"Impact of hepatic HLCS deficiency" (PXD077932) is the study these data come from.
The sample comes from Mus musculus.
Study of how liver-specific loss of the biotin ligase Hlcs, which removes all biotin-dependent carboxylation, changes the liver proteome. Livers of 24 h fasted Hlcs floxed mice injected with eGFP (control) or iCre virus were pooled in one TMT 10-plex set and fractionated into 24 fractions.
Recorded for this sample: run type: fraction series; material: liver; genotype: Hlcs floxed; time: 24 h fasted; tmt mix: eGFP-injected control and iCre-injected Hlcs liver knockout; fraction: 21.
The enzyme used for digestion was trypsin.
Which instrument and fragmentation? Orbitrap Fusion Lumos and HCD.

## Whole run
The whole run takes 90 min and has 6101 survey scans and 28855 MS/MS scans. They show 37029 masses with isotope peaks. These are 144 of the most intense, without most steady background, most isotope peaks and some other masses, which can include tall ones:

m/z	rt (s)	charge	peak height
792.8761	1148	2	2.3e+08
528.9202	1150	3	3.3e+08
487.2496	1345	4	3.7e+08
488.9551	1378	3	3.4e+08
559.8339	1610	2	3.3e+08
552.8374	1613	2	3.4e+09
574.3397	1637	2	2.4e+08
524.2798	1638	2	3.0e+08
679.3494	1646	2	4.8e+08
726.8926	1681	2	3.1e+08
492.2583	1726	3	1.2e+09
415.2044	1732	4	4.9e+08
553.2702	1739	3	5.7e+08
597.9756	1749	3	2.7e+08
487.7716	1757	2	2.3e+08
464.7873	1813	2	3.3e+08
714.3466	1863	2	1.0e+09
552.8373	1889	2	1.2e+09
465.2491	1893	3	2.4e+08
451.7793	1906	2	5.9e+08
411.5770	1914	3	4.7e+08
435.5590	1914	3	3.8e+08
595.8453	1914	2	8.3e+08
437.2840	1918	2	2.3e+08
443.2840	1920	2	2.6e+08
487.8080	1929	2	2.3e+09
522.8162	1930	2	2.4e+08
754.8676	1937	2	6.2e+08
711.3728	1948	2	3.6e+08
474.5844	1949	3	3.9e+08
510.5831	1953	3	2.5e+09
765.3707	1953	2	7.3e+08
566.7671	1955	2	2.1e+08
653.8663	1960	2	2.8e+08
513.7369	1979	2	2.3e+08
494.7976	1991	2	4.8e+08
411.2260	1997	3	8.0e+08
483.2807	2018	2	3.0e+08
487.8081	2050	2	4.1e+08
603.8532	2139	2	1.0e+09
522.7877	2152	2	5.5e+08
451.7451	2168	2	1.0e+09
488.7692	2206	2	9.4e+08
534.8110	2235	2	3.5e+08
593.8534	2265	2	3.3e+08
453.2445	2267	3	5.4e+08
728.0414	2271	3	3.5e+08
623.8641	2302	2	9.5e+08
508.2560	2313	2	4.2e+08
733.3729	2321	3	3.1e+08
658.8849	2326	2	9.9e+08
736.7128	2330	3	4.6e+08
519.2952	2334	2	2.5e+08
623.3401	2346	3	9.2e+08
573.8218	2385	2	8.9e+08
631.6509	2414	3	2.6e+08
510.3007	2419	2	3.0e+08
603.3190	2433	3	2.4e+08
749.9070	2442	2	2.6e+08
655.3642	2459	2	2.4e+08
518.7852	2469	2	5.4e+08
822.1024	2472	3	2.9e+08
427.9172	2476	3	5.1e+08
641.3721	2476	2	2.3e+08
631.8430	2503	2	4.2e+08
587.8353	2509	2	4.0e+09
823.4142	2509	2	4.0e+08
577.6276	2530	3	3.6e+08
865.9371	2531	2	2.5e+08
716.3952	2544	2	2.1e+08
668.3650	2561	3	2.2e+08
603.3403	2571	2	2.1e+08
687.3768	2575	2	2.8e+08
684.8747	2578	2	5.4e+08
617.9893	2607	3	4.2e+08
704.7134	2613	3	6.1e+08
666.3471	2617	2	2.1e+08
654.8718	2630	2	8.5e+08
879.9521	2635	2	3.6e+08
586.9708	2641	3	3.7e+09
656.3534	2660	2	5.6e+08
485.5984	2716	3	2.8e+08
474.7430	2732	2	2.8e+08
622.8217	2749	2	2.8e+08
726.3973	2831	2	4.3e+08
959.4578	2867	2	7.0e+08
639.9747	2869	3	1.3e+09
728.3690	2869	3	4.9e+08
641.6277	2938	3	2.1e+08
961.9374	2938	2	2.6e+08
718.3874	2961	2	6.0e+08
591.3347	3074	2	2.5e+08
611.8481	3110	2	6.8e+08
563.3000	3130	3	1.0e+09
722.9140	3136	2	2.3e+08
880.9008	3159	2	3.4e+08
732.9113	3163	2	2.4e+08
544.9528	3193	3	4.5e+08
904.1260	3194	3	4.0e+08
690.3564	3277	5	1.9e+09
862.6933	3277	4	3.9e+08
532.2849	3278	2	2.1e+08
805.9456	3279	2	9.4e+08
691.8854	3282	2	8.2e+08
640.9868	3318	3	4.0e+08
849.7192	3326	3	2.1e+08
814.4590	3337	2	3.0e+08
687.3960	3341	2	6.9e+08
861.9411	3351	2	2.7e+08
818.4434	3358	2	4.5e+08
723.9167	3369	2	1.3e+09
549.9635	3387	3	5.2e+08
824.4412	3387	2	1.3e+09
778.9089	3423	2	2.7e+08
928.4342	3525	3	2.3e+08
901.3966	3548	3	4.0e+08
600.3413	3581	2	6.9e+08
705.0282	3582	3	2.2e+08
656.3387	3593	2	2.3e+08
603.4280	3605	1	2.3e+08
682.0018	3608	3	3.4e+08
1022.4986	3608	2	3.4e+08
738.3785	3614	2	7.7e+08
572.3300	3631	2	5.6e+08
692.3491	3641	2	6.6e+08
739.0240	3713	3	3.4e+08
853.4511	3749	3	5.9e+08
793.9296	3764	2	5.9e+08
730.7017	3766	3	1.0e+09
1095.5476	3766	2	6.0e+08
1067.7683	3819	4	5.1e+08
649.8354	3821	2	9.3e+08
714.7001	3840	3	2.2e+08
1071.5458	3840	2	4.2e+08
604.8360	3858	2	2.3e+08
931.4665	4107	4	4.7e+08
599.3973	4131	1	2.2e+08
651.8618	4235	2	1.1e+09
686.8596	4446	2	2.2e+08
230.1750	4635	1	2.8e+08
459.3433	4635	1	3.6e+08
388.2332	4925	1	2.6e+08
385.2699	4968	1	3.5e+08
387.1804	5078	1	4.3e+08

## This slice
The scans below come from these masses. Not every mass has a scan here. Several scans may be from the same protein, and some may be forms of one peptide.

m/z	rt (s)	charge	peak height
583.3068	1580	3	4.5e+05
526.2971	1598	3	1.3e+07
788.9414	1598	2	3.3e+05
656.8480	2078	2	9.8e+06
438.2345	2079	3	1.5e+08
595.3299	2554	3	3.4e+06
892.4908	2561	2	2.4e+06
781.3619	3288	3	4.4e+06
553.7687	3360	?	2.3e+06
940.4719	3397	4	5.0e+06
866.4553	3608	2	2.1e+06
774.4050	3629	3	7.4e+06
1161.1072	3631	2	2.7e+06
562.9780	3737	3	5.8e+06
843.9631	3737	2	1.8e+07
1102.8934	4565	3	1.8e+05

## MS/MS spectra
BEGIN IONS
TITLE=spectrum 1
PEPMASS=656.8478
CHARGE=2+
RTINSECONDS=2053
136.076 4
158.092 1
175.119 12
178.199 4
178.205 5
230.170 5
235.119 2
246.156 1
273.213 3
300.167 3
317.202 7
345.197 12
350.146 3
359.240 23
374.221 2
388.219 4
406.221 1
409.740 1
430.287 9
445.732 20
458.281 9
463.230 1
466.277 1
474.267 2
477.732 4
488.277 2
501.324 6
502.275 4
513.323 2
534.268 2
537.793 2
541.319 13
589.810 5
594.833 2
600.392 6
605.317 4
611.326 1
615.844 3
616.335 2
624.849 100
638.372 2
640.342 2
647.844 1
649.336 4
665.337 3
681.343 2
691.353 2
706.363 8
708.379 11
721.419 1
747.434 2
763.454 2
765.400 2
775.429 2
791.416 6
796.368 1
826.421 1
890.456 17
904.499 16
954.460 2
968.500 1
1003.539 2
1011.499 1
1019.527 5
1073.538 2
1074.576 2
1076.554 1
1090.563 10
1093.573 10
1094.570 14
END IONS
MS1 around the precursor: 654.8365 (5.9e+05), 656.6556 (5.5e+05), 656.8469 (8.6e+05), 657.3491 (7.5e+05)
Best match: (+229.16)-DLM(+15.99)PHDLAR
Assignment confidence: high
Protein: Trifunctional enzyme subunit beta, mitochondrial (Hadhb, Q99JY0)
Fragment ions: 175.119 y1 | 246.156 y2 | 359.240 y3 | 474.267 y4 | 611.326 y5 | 708.379 y6 | 968.500 y8 | 345.197 b1 | 458.281 b2 | 605.317 b3 | 954.460 b6 | 477.732 b6^2+ | 534.268 b7^2+ | 158.092 y1-NH3 | 691.353 y6-NH3 | 791.416 y7-CH4SO | 904.499 y8-CH4SO | 541.319 b3-CH4SO | 638.372 b4-CH4SO | 775.429 b5-CH4SO | 890.456 b6-CH4SO | 1003.539 b7-CH4SO | 1074.576 b8-CH4SO | 317.202 a1 | 430.287 a2 | 624.849 precursor-CH4SO^2+ | 647.844 precursor-H2O^2+ | 350.146 int. PHD | 463.230 int. PHDL | 230.170 tag ion

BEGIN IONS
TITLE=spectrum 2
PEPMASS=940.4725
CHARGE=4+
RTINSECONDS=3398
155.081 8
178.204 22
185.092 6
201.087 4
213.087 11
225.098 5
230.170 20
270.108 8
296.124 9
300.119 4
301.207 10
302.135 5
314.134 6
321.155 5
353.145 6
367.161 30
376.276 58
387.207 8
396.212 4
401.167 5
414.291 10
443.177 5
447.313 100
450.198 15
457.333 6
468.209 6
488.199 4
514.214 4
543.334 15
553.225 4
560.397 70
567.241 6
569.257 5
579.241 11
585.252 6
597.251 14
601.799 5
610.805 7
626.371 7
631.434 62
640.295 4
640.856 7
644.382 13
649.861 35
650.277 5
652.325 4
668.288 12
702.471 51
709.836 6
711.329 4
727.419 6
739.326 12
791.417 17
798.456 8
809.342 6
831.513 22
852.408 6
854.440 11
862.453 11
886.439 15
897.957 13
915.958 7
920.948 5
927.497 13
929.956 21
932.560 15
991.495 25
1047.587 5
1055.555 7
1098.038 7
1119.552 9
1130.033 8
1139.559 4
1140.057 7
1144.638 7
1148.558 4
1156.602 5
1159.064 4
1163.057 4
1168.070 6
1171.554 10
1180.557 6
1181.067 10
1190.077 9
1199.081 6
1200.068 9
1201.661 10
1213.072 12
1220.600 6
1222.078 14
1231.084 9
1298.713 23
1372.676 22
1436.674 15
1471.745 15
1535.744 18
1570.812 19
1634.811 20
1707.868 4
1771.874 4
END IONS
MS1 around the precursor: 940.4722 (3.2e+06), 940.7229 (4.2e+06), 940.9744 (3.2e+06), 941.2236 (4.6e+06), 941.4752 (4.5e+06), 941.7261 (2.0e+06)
Best match: (+229.16)-ALETM(+15.99)AEQTTDVVHSPSTDTTPGPDTEAALAK(+229.16)
Assignment confidence: high
Protein: Microtubule-associated protein 4 (Map4, P27546)
Fragment ions: 376.276 y1 | 447.313 y2 | 560.397 y3 | 631.434 y4 | 702.471 y5 | 831.513 y6 | 932.560 y7 | 1047.587 y8 | 1144.638 y9 | 1201.661 y10 | 1298.713 y11 | 649.861 y11^2+ | 301.207 b1 | 414.291 b2 | 543.334 b3 | 644.382 b4 | 791.417 b5 | 862.453 b6 | 991.495 b7 | 1119.552 b8 | 1220.600 b9 | 1436.674 b11 | 1535.744 b12 | 1634.811 b13 | 1771.874 b14 | 886.439 b14^2+ | 929.956 b15^2+ | 1130.033 b19^2+ | 1180.557 b20^2+ | 1231.084 b21^2+ | 640.856 y11-H2O^2+ | 626.371 b4-H2O | 727.419 b5-CH4SO | 798.456 b6-CH4SO | 927.497 b7-CH4SO | 1055.555 b8-CH4SO | 1156.602 b9-CH4SO | 1372.676 b11-CH4SO | 1471.745 b12-CH4SO | 1570.812 b13-CH4SO | 1707.868 b14-CH4SO | 920.948 b15-H2O^2+ | 1171.554 b20-H2O^2+ | 1222.078 b21-H2O^2+ | 155.081 int. PG | 185.092 int. SP | 201.087 int. AE | 213.087 int. PD | 225.098 int. HS | 270.108 int. GPD | 296.124 int. PDT-H2O | 302.135 int. TEA | 314.134 int. PDT | 367.161 int. PGPD | 401.167 int. PSTD | 443.177 int. PDTE | 468.209 int. PGPDT | 514.214 int. PDTEA | 585.252 int. PDTEAA | 597.251 int. PGPDTE | 230.170 tag ion | 1181.067 b20^2+ M+1

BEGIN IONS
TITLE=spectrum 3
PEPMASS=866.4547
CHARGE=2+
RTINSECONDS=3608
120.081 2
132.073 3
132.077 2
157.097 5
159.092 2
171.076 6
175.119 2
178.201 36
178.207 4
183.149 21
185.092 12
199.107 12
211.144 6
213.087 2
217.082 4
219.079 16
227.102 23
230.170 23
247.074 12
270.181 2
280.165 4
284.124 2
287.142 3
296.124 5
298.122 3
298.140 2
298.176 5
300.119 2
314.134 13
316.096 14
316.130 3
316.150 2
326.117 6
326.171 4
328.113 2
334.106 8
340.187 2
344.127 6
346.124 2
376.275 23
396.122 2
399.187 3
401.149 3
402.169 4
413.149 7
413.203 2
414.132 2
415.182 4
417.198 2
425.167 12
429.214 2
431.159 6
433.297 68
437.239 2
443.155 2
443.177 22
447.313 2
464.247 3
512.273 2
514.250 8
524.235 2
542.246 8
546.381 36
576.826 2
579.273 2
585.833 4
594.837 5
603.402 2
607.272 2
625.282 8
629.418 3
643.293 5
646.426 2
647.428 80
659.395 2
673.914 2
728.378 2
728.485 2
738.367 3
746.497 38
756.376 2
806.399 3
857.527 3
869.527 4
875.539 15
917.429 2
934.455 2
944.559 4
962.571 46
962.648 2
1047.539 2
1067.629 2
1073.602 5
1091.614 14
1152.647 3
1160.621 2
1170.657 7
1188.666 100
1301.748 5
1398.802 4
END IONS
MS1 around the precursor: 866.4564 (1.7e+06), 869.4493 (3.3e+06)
Best match: DMSPLPESEVTLGK(+229.16)
Assignment confidence: high
Protein: Microtubule-associated protein 4 (Map4, P27546)
Fragment ions: 376.275 y1 | 433.297 y2 | 546.381 y3 | 647.428 y4 | 746.497 y5 | 875.539 y6 | 962.571 y7 | 1091.614 y8 | 1188.666 y9 | 594.837 y9^2+ | 1301.748 y10 | 1398.802 y11 | 247.074 b2 | 334.106 b3 | 431.159 b4 | 629.418 y4-H2O | 728.485 y5-H2O | 857.527 y6-H2O | 944.559 y7-H2O | 1073.602 y8-H2O | 1170.657 y9-H2O | 585.833 y9-H2O^2+ | 316.096 b3-H2O | 413.149 b4-H2O | 219.079 a2 | 157.097 int. SP-CO | 183.149 int. PL-CO | 185.092 int. SP | 199.107 int. PE-CO | 211.144 int. PL | 217.082 int. ES | 227.102 int. PE | 280.165 int. SPL-H2O | 296.124 int. PES-H2O | 298.122 int. MSP-H2O | 298.140 int. SEV-H2O | 298.176 int. SPL | 314.134 int. PES | 316.130 int. MSP | 316.150 int. SEV | 328.113 int. ESE-H2O | 340.187 int. LPE | 346.124 int. ESE | 417.198 int. SEVT | 429.214 int. MSPL | 437.239 int. PLPE | 443.177 int. PESE | 542.246 int. PESEV | 643.293 int. PESEVT | 230.170 tag ion

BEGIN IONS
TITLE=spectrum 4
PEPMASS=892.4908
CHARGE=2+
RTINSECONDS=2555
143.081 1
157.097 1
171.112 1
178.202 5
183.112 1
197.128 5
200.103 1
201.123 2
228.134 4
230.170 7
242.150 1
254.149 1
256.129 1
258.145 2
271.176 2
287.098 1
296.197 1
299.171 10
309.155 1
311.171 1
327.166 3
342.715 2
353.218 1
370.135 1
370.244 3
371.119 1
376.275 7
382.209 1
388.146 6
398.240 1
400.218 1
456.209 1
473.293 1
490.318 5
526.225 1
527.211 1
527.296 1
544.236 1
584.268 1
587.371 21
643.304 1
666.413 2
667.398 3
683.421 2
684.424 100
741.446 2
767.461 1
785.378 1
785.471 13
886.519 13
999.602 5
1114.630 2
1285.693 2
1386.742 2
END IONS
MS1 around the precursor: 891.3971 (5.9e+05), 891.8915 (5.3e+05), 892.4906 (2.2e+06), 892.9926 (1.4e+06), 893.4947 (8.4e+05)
Best match: AAVGVTGNDITTPPNK(+229.16)
Assignment confidence: high
Protein: Microtubule-associated protein 4 (Map4, P27546)
Fragment ions: 376.275 y1 | 490.318 y2 | 587.371 y3 | 684.424 y4 | 785.471 y5 | 886.519 y6 | 999.602 y7 | 1114.630 y8 | 1285.693 y10 | 1386.742 y11 | 143.081 b2 | 242.150 b3 | 299.171 b4 | 398.240 b5 | 785.378 b9 | 473.293 y2-NH3 | 666.413 y4-H2O | 667.398 y4-NH3 | 767.461 y5-H2O | 271.176 a4 | 370.244 a5 | 157.097 int. VG | 171.112 int. AV | 183.112 int. VT-H2O | 201.123 int. VT | 228.134 int. AVG | 258.145 int. GVT | 287.098 int. GND | 309.155 int. PPN | 388.146 int. TGND | 230.170 tag ion

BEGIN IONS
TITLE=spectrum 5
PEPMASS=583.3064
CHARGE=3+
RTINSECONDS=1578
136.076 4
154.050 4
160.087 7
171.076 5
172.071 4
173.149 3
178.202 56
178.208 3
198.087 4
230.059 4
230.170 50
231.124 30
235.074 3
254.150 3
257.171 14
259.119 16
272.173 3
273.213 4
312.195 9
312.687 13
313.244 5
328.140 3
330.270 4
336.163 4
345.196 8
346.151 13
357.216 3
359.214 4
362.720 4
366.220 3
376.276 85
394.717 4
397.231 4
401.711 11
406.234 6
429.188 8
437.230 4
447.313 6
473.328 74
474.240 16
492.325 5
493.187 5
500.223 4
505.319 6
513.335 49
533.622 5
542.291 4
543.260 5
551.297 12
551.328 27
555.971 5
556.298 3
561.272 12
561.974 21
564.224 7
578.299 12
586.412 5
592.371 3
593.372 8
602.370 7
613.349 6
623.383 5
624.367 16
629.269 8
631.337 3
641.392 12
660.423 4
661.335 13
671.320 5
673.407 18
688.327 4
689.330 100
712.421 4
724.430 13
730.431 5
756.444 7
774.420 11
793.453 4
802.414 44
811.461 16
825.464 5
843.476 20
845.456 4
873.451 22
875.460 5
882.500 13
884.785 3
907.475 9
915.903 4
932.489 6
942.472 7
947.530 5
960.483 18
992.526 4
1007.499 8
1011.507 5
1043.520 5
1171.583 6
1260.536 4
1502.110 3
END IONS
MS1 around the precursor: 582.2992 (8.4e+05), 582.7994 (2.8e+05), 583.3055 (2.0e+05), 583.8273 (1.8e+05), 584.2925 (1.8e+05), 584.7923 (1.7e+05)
Best match: (+229.16)-EDSQLASM(+15.99)QHK(+229.16)
Assignment confidence: high
Protein: Microtubule-associated protein 4 (Map4, P27546)
Fragment ions: 376.276 y1 | 513.335 y2 | 257.171 y2^2+ | 641.392 y3 | 394.717 y4^2+ | 875.460 y5 | 359.214 b1 | 474.240 b2 | 561.272 b3 | 689.330 b4 | 802.414 b5 | 873.451 b6 | 960.483 b7 | 623.383 y3-H2O | 624.367 y3-NH3 | 312.687 y3-NH3^2+ | 724.430 y4-CH4SO | 362.720 y4-CH4SO^2+ | 811.461 y5-CH4SO | 882.500 y6-CH4SO | 543.260 b3-H2O | 671.320 b4-H2O | 942.472 b7-H2O | 1043.520 b8-CH4SO | 1171.583 b9-CH4SO | 661.335 a4 | 774.420 a5 | 845.456 a6 | 932.489 a7 | 561.974 precursor-CH4SO^3+ | 230.170 tag ion

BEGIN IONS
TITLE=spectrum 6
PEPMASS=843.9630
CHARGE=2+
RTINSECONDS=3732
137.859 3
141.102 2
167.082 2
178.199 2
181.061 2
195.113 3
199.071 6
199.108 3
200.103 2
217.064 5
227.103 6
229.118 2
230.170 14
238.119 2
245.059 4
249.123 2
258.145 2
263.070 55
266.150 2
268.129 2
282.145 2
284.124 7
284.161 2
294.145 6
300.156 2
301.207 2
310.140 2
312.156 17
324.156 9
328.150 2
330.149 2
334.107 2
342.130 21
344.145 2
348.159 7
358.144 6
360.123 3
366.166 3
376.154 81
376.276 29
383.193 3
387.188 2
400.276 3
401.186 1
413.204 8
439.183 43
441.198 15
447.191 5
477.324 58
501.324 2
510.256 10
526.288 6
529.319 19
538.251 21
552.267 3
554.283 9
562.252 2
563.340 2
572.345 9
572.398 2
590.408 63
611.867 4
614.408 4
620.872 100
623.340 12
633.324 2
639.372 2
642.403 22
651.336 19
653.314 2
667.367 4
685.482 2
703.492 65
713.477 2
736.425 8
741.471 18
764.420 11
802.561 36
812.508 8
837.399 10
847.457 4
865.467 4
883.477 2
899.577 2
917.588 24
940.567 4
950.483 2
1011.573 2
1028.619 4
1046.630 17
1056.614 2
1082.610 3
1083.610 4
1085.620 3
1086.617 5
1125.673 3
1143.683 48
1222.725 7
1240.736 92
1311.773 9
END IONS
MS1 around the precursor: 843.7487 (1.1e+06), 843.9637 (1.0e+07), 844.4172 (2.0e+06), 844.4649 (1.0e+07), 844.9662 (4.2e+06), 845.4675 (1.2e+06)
Best match: M(+15.99)DLAPPEDVLLTK(+229.16)
Assignment confidence: high
Protein: Microtubule-associated protein 4 (Map4, P27546)
Fragment ions: 376.276 y1 | 477.324 y2 | 590.408 y3 | 703.492 y4 | 802.561 y5 | 917.588 y6 | 1046.630 y7 | 1143.683 y8 | 572.345 y8^2+ | 1240.736 y9 | 620.872 y9^2+ | 1311.773 y10 | 263.070 b2 | 376.154 b3 | 447.191 b4 | 572.398 y3-H2O | 685.482 y4-H2O | 899.577 y6-H2O | 1028.619 y7-H2O | 1125.673 y8-H2O | 563.340 y8-H2O^2+ | 1222.725 y9-H2O | 611.867 y9-H2O^2+ | 199.071 b2-CH4SO | 245.059 b2-H2O | 312.156 b3-CH4SO | 358.144 b3-H2O | 383.193 b4-CH4SO | 348.159 a3 | 195.113 int. PP | 199.108 int. PE-CO | 227.103 int. PE | 229.118 int. DL | 266.150 int. APP | 300.156 int. DLA | 324.156 int. PPE | 342.130 int. PED | 344.145 int. EDV | 439.183 int. PPED | 441.198 int. PEDV | 538.251 int. PPEDV | 554.283 int. PEDVL | 651.336 int. PPEDVL | 667.367 int. PEDVLL | 230.170 tag ion

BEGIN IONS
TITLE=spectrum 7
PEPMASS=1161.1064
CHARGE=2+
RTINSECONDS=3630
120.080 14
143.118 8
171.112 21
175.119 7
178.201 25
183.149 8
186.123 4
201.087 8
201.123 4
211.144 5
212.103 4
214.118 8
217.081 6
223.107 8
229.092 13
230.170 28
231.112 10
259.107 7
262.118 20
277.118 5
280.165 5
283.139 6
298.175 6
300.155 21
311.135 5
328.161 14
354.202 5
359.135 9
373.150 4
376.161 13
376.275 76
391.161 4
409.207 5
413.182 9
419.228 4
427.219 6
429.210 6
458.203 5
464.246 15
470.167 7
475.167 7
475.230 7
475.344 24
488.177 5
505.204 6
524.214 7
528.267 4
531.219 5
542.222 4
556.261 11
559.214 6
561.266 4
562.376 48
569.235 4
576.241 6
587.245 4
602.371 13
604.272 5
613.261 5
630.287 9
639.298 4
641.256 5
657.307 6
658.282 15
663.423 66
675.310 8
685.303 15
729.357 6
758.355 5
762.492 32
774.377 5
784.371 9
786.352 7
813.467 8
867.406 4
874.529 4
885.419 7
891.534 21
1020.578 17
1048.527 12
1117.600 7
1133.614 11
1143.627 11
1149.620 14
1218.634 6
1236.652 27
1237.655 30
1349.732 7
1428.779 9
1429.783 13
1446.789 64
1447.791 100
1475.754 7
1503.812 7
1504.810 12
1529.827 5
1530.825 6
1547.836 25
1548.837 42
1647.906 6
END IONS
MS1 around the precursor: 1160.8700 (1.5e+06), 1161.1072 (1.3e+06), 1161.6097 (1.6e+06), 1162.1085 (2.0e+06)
Best match: VAEFNNVTPLSEEEVTSVK(+229.16)
Assignment confidence: high
Protein: Microtubule-associated protein 4 (Map4, P27546)
Fragment ions: 376.275 y1 | 475.344 y2 | 562.376 y3 | 663.423 y4 | 762.492 y5 | 891.534 y6 | 1020.578 y7 | 1149.620 y8 | 1236.652 y9 | 1349.732 y10 | 1446.789 y11 | 1547.836 y12 | 171.112 b2 | 300.155 b3 | 561.266 b5 | 675.310 b6 | 774.377 b7 | 1218.634 y9-H2O | 1428.779 y11-H2O | 1529.827 y12-H2O | 429.210 b4-H2O | 658.282 b6-NH3 | 143.118 a2 | 183.149 int. PL-CO | 186.123 int. NV-CO | 201.087 int. AE | 201.123 int. VT | 211.144 int. PL | 214.118 int. NV | 217.081 int. SE | 229.092 int. NN | 259.107 int. EF-H2O | 262.118 int. FN | 277.118 int. EF | 280.165 int. VTP-H2O | 298.175 int. VTP | 328.161 int. NNV | 373.150 int. EFN-H2O | 376.161 int. FNN | 391.161 int. EFN | 427.219 int. PLSE | 475.167 int. SEEE | 475.230 int. FNNV | 505.204 int. EFNN | 556.261 int. PLSEE | 685.303 int. PLSEEE | 120.080 imm(F) | 230.170 tag ion | 1237.655 y9 M+1 | 1429.783 y11-H2O M+1 | 1447.791 y11 M+1 | 1530.825 y12-H2O M+1 | 1548.837 y12 M+1

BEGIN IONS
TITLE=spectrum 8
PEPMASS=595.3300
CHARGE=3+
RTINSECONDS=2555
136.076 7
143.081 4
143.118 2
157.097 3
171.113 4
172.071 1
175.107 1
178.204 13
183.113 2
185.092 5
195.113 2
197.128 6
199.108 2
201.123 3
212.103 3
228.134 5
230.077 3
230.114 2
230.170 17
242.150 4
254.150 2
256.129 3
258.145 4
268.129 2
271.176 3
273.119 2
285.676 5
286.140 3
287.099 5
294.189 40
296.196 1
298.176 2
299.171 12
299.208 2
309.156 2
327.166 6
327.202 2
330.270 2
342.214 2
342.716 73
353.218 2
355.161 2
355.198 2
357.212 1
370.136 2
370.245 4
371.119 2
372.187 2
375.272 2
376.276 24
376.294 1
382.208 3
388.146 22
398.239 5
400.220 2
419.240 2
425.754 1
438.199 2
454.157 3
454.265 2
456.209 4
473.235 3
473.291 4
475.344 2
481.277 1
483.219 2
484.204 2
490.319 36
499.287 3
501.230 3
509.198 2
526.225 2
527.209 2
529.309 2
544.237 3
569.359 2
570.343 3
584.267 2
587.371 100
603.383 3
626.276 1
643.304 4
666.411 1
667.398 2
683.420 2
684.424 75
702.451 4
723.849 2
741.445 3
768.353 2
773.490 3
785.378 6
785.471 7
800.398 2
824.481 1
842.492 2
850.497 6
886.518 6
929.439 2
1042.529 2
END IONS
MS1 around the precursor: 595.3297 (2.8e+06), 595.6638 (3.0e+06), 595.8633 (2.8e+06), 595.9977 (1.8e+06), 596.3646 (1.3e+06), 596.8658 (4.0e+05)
The same neutral mass as scan 4, in a different charge state and at about the same time. Recurring here: scan 4's b5, b9, y1, y2, y3, y4, y5 and y6.
Best match: AAVGVTGNDITTPPNK(+229.16)
Assignment confidence: high
Protein: Microtubule-associated protein 4 (Map4, P27546)
Fragment ions: 376.276 y1 | 490.319 y2 | 587.371 y3 | 294.189 y3^2+ | 684.424 y4 | 342.716 y4^2+ | 785.471 y5 | 886.518 y6 | 143.081 b2 | 242.150 b3 | 299.171 b4 | 398.239 b5 | 499.287 b6 | 785.378 b9 | 473.291 y2-NH3 | 569.359 y3-H2O | 570.343 y3-NH3 | 285.676 y3-NH3^2+ | 666.411 y4-H2O | 667.398 y4-NH3 | 481.277 b6-H2O | 768.353 b9-NH3 | 271.176 a4 | 370.245 a5 | 143.118 int. AV-CO | 157.097 int. VG | 171.113 int. AV | 172.071 int. GN | 183.113 int. VT-H2O | 195.113 int. PP | 199.108 int. TP | 201.123 int. VT | 212.103 int. PN | 228.134 int. AVG | 230.077 int. ND | 258.145 int. GVT | 273.119 int. TGN | 287.099 int. GND | 309.156 int. PPN | 327.202 int. AVGV | 357.212 int. VGVT | 372.187 int. VTGN | 388.146 int. TGND | 230.170 tag ion

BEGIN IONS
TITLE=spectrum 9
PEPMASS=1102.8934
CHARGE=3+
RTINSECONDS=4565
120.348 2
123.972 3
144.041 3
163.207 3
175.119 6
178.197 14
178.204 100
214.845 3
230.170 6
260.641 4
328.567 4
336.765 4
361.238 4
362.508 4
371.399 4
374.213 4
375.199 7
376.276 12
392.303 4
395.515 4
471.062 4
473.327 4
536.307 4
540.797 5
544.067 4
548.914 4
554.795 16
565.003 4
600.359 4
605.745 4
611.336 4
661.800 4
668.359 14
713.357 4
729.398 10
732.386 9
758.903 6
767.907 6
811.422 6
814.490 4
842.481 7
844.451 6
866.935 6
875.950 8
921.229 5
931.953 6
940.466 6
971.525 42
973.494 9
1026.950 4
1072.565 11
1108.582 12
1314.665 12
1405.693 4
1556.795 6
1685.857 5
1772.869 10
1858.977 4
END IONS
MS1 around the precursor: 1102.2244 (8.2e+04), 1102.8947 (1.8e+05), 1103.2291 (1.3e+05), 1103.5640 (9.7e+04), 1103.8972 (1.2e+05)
Best match: (+229.16)-IQEELEHLNQASEEINQVELQLDEAR
Assignment confidence: high
Protein: SH3 domain-binding protein 5-like (Sh3bp5l, Q99LH9)
Fragment ions: 175.119 y1 | 375.199 y3 | 844.451 y7 | 973.494 y8 | 1072.565 y9 | 1314.665 y11 | 1556.795 y13 | 1772.869 y15 | 600.359 b3 | 729.398 b4 | 842.481 b5 | 971.525 b6 | 1108.582 b7 | 554.795 b7^2+ | 611.336 b8^2+ | 668.359 b9^2+ | 732.386 b10^2+ | 767.907 b11^2+ | 811.422 b12^2+ | 875.950 b13^2+ | 940.466 b14^2+ | 713.357 y6-H2O | 758.903 b11-H2O^2+ | 866.935 b13-H2O^2+ | 931.953 b14-NH3^2+ | 814.490 a5 | 230.170 tag ion

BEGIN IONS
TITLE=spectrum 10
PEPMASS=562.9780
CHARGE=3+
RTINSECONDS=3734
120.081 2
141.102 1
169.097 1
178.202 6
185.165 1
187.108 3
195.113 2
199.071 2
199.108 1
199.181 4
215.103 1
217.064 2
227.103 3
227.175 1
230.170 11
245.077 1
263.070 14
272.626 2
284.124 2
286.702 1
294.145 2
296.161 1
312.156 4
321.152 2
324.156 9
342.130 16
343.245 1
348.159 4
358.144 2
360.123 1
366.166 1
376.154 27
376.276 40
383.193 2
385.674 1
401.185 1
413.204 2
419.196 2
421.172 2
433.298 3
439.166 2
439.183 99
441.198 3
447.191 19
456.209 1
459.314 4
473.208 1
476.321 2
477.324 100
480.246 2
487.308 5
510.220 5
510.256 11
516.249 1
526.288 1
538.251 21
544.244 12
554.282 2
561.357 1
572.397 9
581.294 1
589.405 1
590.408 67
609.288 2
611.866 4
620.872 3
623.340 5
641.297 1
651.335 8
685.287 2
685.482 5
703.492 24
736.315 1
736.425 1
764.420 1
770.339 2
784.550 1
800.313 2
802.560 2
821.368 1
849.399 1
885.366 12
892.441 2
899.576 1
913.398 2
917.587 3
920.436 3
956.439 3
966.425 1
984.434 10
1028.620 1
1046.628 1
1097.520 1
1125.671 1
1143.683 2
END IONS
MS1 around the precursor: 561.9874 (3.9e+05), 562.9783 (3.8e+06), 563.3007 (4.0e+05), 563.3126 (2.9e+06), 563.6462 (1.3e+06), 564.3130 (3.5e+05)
The same neutral mass as scan 6, at another charge and at about the same time. The peaks in common include that scan's y2, y3, y4, y5, y6, y7, y8 and y9^2+.
Best match: M(+15.99)DLAPPEDVLLTK(+229.16)
Assignment confidence: high
Protein: Microtubule-associated protein 4 (Map4, P27546)
Fragment ions: 376.276 y1 | 477.324 y2 | 590.408 y3 | 703.492 y4 | 802.560 y5 | 917.587 y6 | 1046.628 y7 | 1143.683 y8 | 620.872 y9^2+ | 263.070 b2 | 376.154 b3 | 447.191 b4 | 544.244 b5 | 641.297 b6 | 770.339 b7 | 885.366 b8 | 984.434 b9 | 1097.520 b10 | 459.314 y2-H2O | 572.397 y3-H2O | 286.702 y3-H2O^2+ | 685.482 y4-H2O | 343.245 y4-H2O^2+ | 784.550 y5-H2O | 899.576 y6-H2O | 1028.620 y7-H2O | 1125.671 y8-H2O | 611.866 y9-H2O^2+ | 199.071 b2-CH4SO | 312.156 b3-CH4SO | 358.144 b3-H2O | 383.193 b4-CH4SO | 480.246 b5-CH4SO | 821.368 b8-CH4SO | 920.436 b9-CH4SO | 966.425 b9-H2O | 348.159 a3 | 419.196 a4 | 516.249 a5 | 956.439 a9 | 141.102 int. AP-CO | 169.097 int. AP | 187.108 int. DV-CO | 195.113 int. PP | 199.108 int. PE-CO | 199.181 int. LL-CO | 215.103 int. DV | 227.103 int. PE | 227.175 int. LL | 245.077 int. ED | 324.156 int. PPE | 342.130 int. PED | 439.183 int. PPED | 441.198 int. PEDV | 538.251 int. PPEDV | 554.282 int. PEDVL | 651.335 int. PPEDVL | 230.170 tag ion

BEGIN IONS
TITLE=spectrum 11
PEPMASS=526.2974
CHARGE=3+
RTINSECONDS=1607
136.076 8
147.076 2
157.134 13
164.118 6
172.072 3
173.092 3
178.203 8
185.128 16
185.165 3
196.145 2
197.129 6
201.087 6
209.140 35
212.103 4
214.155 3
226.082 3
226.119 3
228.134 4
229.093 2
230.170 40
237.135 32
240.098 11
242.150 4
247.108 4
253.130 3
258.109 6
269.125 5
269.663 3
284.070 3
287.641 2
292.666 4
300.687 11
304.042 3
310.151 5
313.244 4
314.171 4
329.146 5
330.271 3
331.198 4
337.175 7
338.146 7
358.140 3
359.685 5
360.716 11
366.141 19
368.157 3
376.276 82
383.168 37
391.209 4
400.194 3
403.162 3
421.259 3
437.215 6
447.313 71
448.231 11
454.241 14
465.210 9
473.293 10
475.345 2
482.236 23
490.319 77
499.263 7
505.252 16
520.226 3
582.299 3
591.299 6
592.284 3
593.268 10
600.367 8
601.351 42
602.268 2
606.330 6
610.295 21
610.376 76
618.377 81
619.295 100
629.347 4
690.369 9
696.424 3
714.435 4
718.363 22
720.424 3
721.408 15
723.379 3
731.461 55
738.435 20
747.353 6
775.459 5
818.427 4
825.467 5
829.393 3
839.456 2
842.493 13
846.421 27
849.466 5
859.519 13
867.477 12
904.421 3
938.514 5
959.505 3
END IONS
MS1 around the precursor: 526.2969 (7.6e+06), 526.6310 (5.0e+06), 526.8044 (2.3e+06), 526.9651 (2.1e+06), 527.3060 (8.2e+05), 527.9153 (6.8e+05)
Best match: HVPGGGNVQIQNK(+229.16)
Assignment confidence: high
Protein: Microtubule-associated protein 4 (Map4, P27546)
Fragment ions: 376.276 y1 | 490.319 y2 | 618.377 y3 | 731.461 y4 | 859.519 y5 | 237.135 b2 | 391.209 b4 | 448.231 b5 | 505.252 b6 | 253.130 b6^2+ | 619.295 b7 | 310.151 b7^2+ | 718.363 b8 | 359.685 b8^2+ | 846.421 b9 | 959.505 b10 | 473.293 y2-NH3 | 600.367 y3-H2O | 601.351 y3-NH3 | 714.435 y4-NH3 | 842.493 y5-NH3 | 602.268 b7-NH3 | 829.393 b9-NH3 | 209.140 a2 | 591.299 a7 | 690.369 a8 | 818.427 a9 | 172.072 int. GN | 197.129 int. VP | 212.103 int. PGG | 214.155 int. QI-CO | 228.134 int. VQ | 229.093 int. GGN | 242.150 int. QI | 269.125 int. PGGG | 383.168 int. PGGGN | 482.236 int. PGGGNV | 230.170 tag ion

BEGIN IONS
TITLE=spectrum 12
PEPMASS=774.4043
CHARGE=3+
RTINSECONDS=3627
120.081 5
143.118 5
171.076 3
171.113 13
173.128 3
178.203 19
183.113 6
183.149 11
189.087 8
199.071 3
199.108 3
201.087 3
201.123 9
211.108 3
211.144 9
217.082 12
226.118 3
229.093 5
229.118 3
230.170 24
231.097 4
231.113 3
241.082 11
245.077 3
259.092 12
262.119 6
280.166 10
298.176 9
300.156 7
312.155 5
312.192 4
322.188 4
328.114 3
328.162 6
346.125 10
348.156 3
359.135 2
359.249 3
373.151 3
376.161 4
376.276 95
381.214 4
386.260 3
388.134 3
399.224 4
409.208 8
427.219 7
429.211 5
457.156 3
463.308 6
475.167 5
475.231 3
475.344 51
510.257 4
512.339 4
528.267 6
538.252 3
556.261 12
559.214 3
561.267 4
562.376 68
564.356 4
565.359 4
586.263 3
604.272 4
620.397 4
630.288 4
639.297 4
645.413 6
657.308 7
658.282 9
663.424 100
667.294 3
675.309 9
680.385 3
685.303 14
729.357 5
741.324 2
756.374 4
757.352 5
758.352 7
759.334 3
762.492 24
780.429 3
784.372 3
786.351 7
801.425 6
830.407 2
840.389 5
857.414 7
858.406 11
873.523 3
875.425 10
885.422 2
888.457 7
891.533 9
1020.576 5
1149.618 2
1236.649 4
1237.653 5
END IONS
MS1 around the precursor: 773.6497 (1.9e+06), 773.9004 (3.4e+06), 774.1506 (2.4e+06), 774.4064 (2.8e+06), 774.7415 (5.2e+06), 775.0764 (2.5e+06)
The same neutral mass as scan 7, in a different charge state and at about the same time. Shared peaks include scan 7's y2, y3, y4, y5, y6, y7, y8 and y9.
Best match: VAEFNNVTPLSEEEVTSVK(+229.16)
Assignment confidence: high
Protein: Microtubule-associated protein 4 (Map4, P27546)
Fragment ions: 376.276 y1 | 475.344 y2 | 562.376 y3 | 663.424 y4 | 762.492 y5 | 891.533 y6 | 1020.576 y7 | 1149.618 y8 | 1236.649 y9 | 171.113 b2 | 300.156 b3 | 561.267 b5 | 675.309 b6 | 875.425 b8 | 359.249 y1-NH3 | 645.413 y4-H2O | 873.523 y6-H2O | 429.211 b4-H2O | 658.282 b6-NH3 | 756.374 b7-H2O | 757.352 b7-NH3 | 857.414 b8-H2O | 858.406 b8-NH3 | 143.118 a2 | 171.076 int. TS-H2O | 173.128 int. VT-CO | 183.113 int. VT-H2O | 183.149 int. PL-CO | 189.087 int. TS | 199.071 int. SE-H2O | 199.108 int. TP | 201.087 int. AE | 201.123 int. VT | 211.108 int. EV-H2O | 211.144 int. PL | 217.082 int. SE | 229.093 int. NN | 229.118 int. EV | 231.097 int. EE-CO | 241.082 int. EE-H2O | 259.092 int. EE | 262.119 int. FN | 280.166 int. VTP-H2O | 298.176 int. VTP | 312.192 int. TPL | 328.114 int. SEE-H2O | 328.162 int. NNV | 346.125 int. SEE | 348.156 int. AEF | 376.161 int. FNN | 388.134 int. EEE | 399.224 int. TPLS | 427.219 int. PLSE | 475.167 int. SEEE | 475.231 int. FNNV | 556.261 int. PLSEE | 685.303 int. PLSEEE | 120.081 imm(F) | 230.170 tag ion | 1237.653 y9 M+1

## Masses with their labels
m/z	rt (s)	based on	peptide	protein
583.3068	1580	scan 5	(+229.16)-EDSQLASM(+15.99)QHK(+229.16)	Map4
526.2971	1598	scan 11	HVPGGGNVQIQNK(+229.16)	Map4
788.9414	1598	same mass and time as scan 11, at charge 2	HVPGGGNVQIQNK(+229.16)	Map4
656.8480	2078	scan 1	(+229.16)-DLM(+15.99)PHDLAR	Hadhb
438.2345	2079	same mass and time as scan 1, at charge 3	(+229.16)-DLM(+15.99)PHDLAR	Hadhb
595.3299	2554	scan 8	AAVGVTGNDITTPPNK(+229.16)	Map4
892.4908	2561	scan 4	AAVGVTGNDITTPPNK(+229.16)	Map4
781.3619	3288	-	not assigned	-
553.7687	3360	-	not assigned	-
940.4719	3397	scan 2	(+229.16)-ALETM(+15.99)AEQTTDVVHSPSTDTTPGPDTEAALAK(+229.16)	Map4
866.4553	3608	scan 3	DMSPLPESEVTLGK(+229.16)	Map4
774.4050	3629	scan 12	VAEFNNVTPLSEEEVTSVK(+229.16)	Map4
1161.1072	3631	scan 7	VAEFNNVTPLSEEEVTSVK(+229.16)	Map4
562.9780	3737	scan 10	M(+15.99)DLAPPEDVLLTK(+229.16)	Map4
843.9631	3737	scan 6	M(+15.99)DLAPPEDVLLTK(+229.16)	Map4
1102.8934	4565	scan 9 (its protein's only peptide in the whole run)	(+229.16)-IQEELEHLNQASEEINQVELQLDEAR	Sh3bp5l (rests on one peptide)

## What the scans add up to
- Scans 2, 3, 4, 5, 6, 7, 8, 10, 11 and 12: 7 peptides of Microtubule-associated protein 4 (Map4, P27546). These scans cover residues 240-271, 357-369, 473-486, 496-514, 577-587, 647-662 and 989-1001 of its 1125 residues.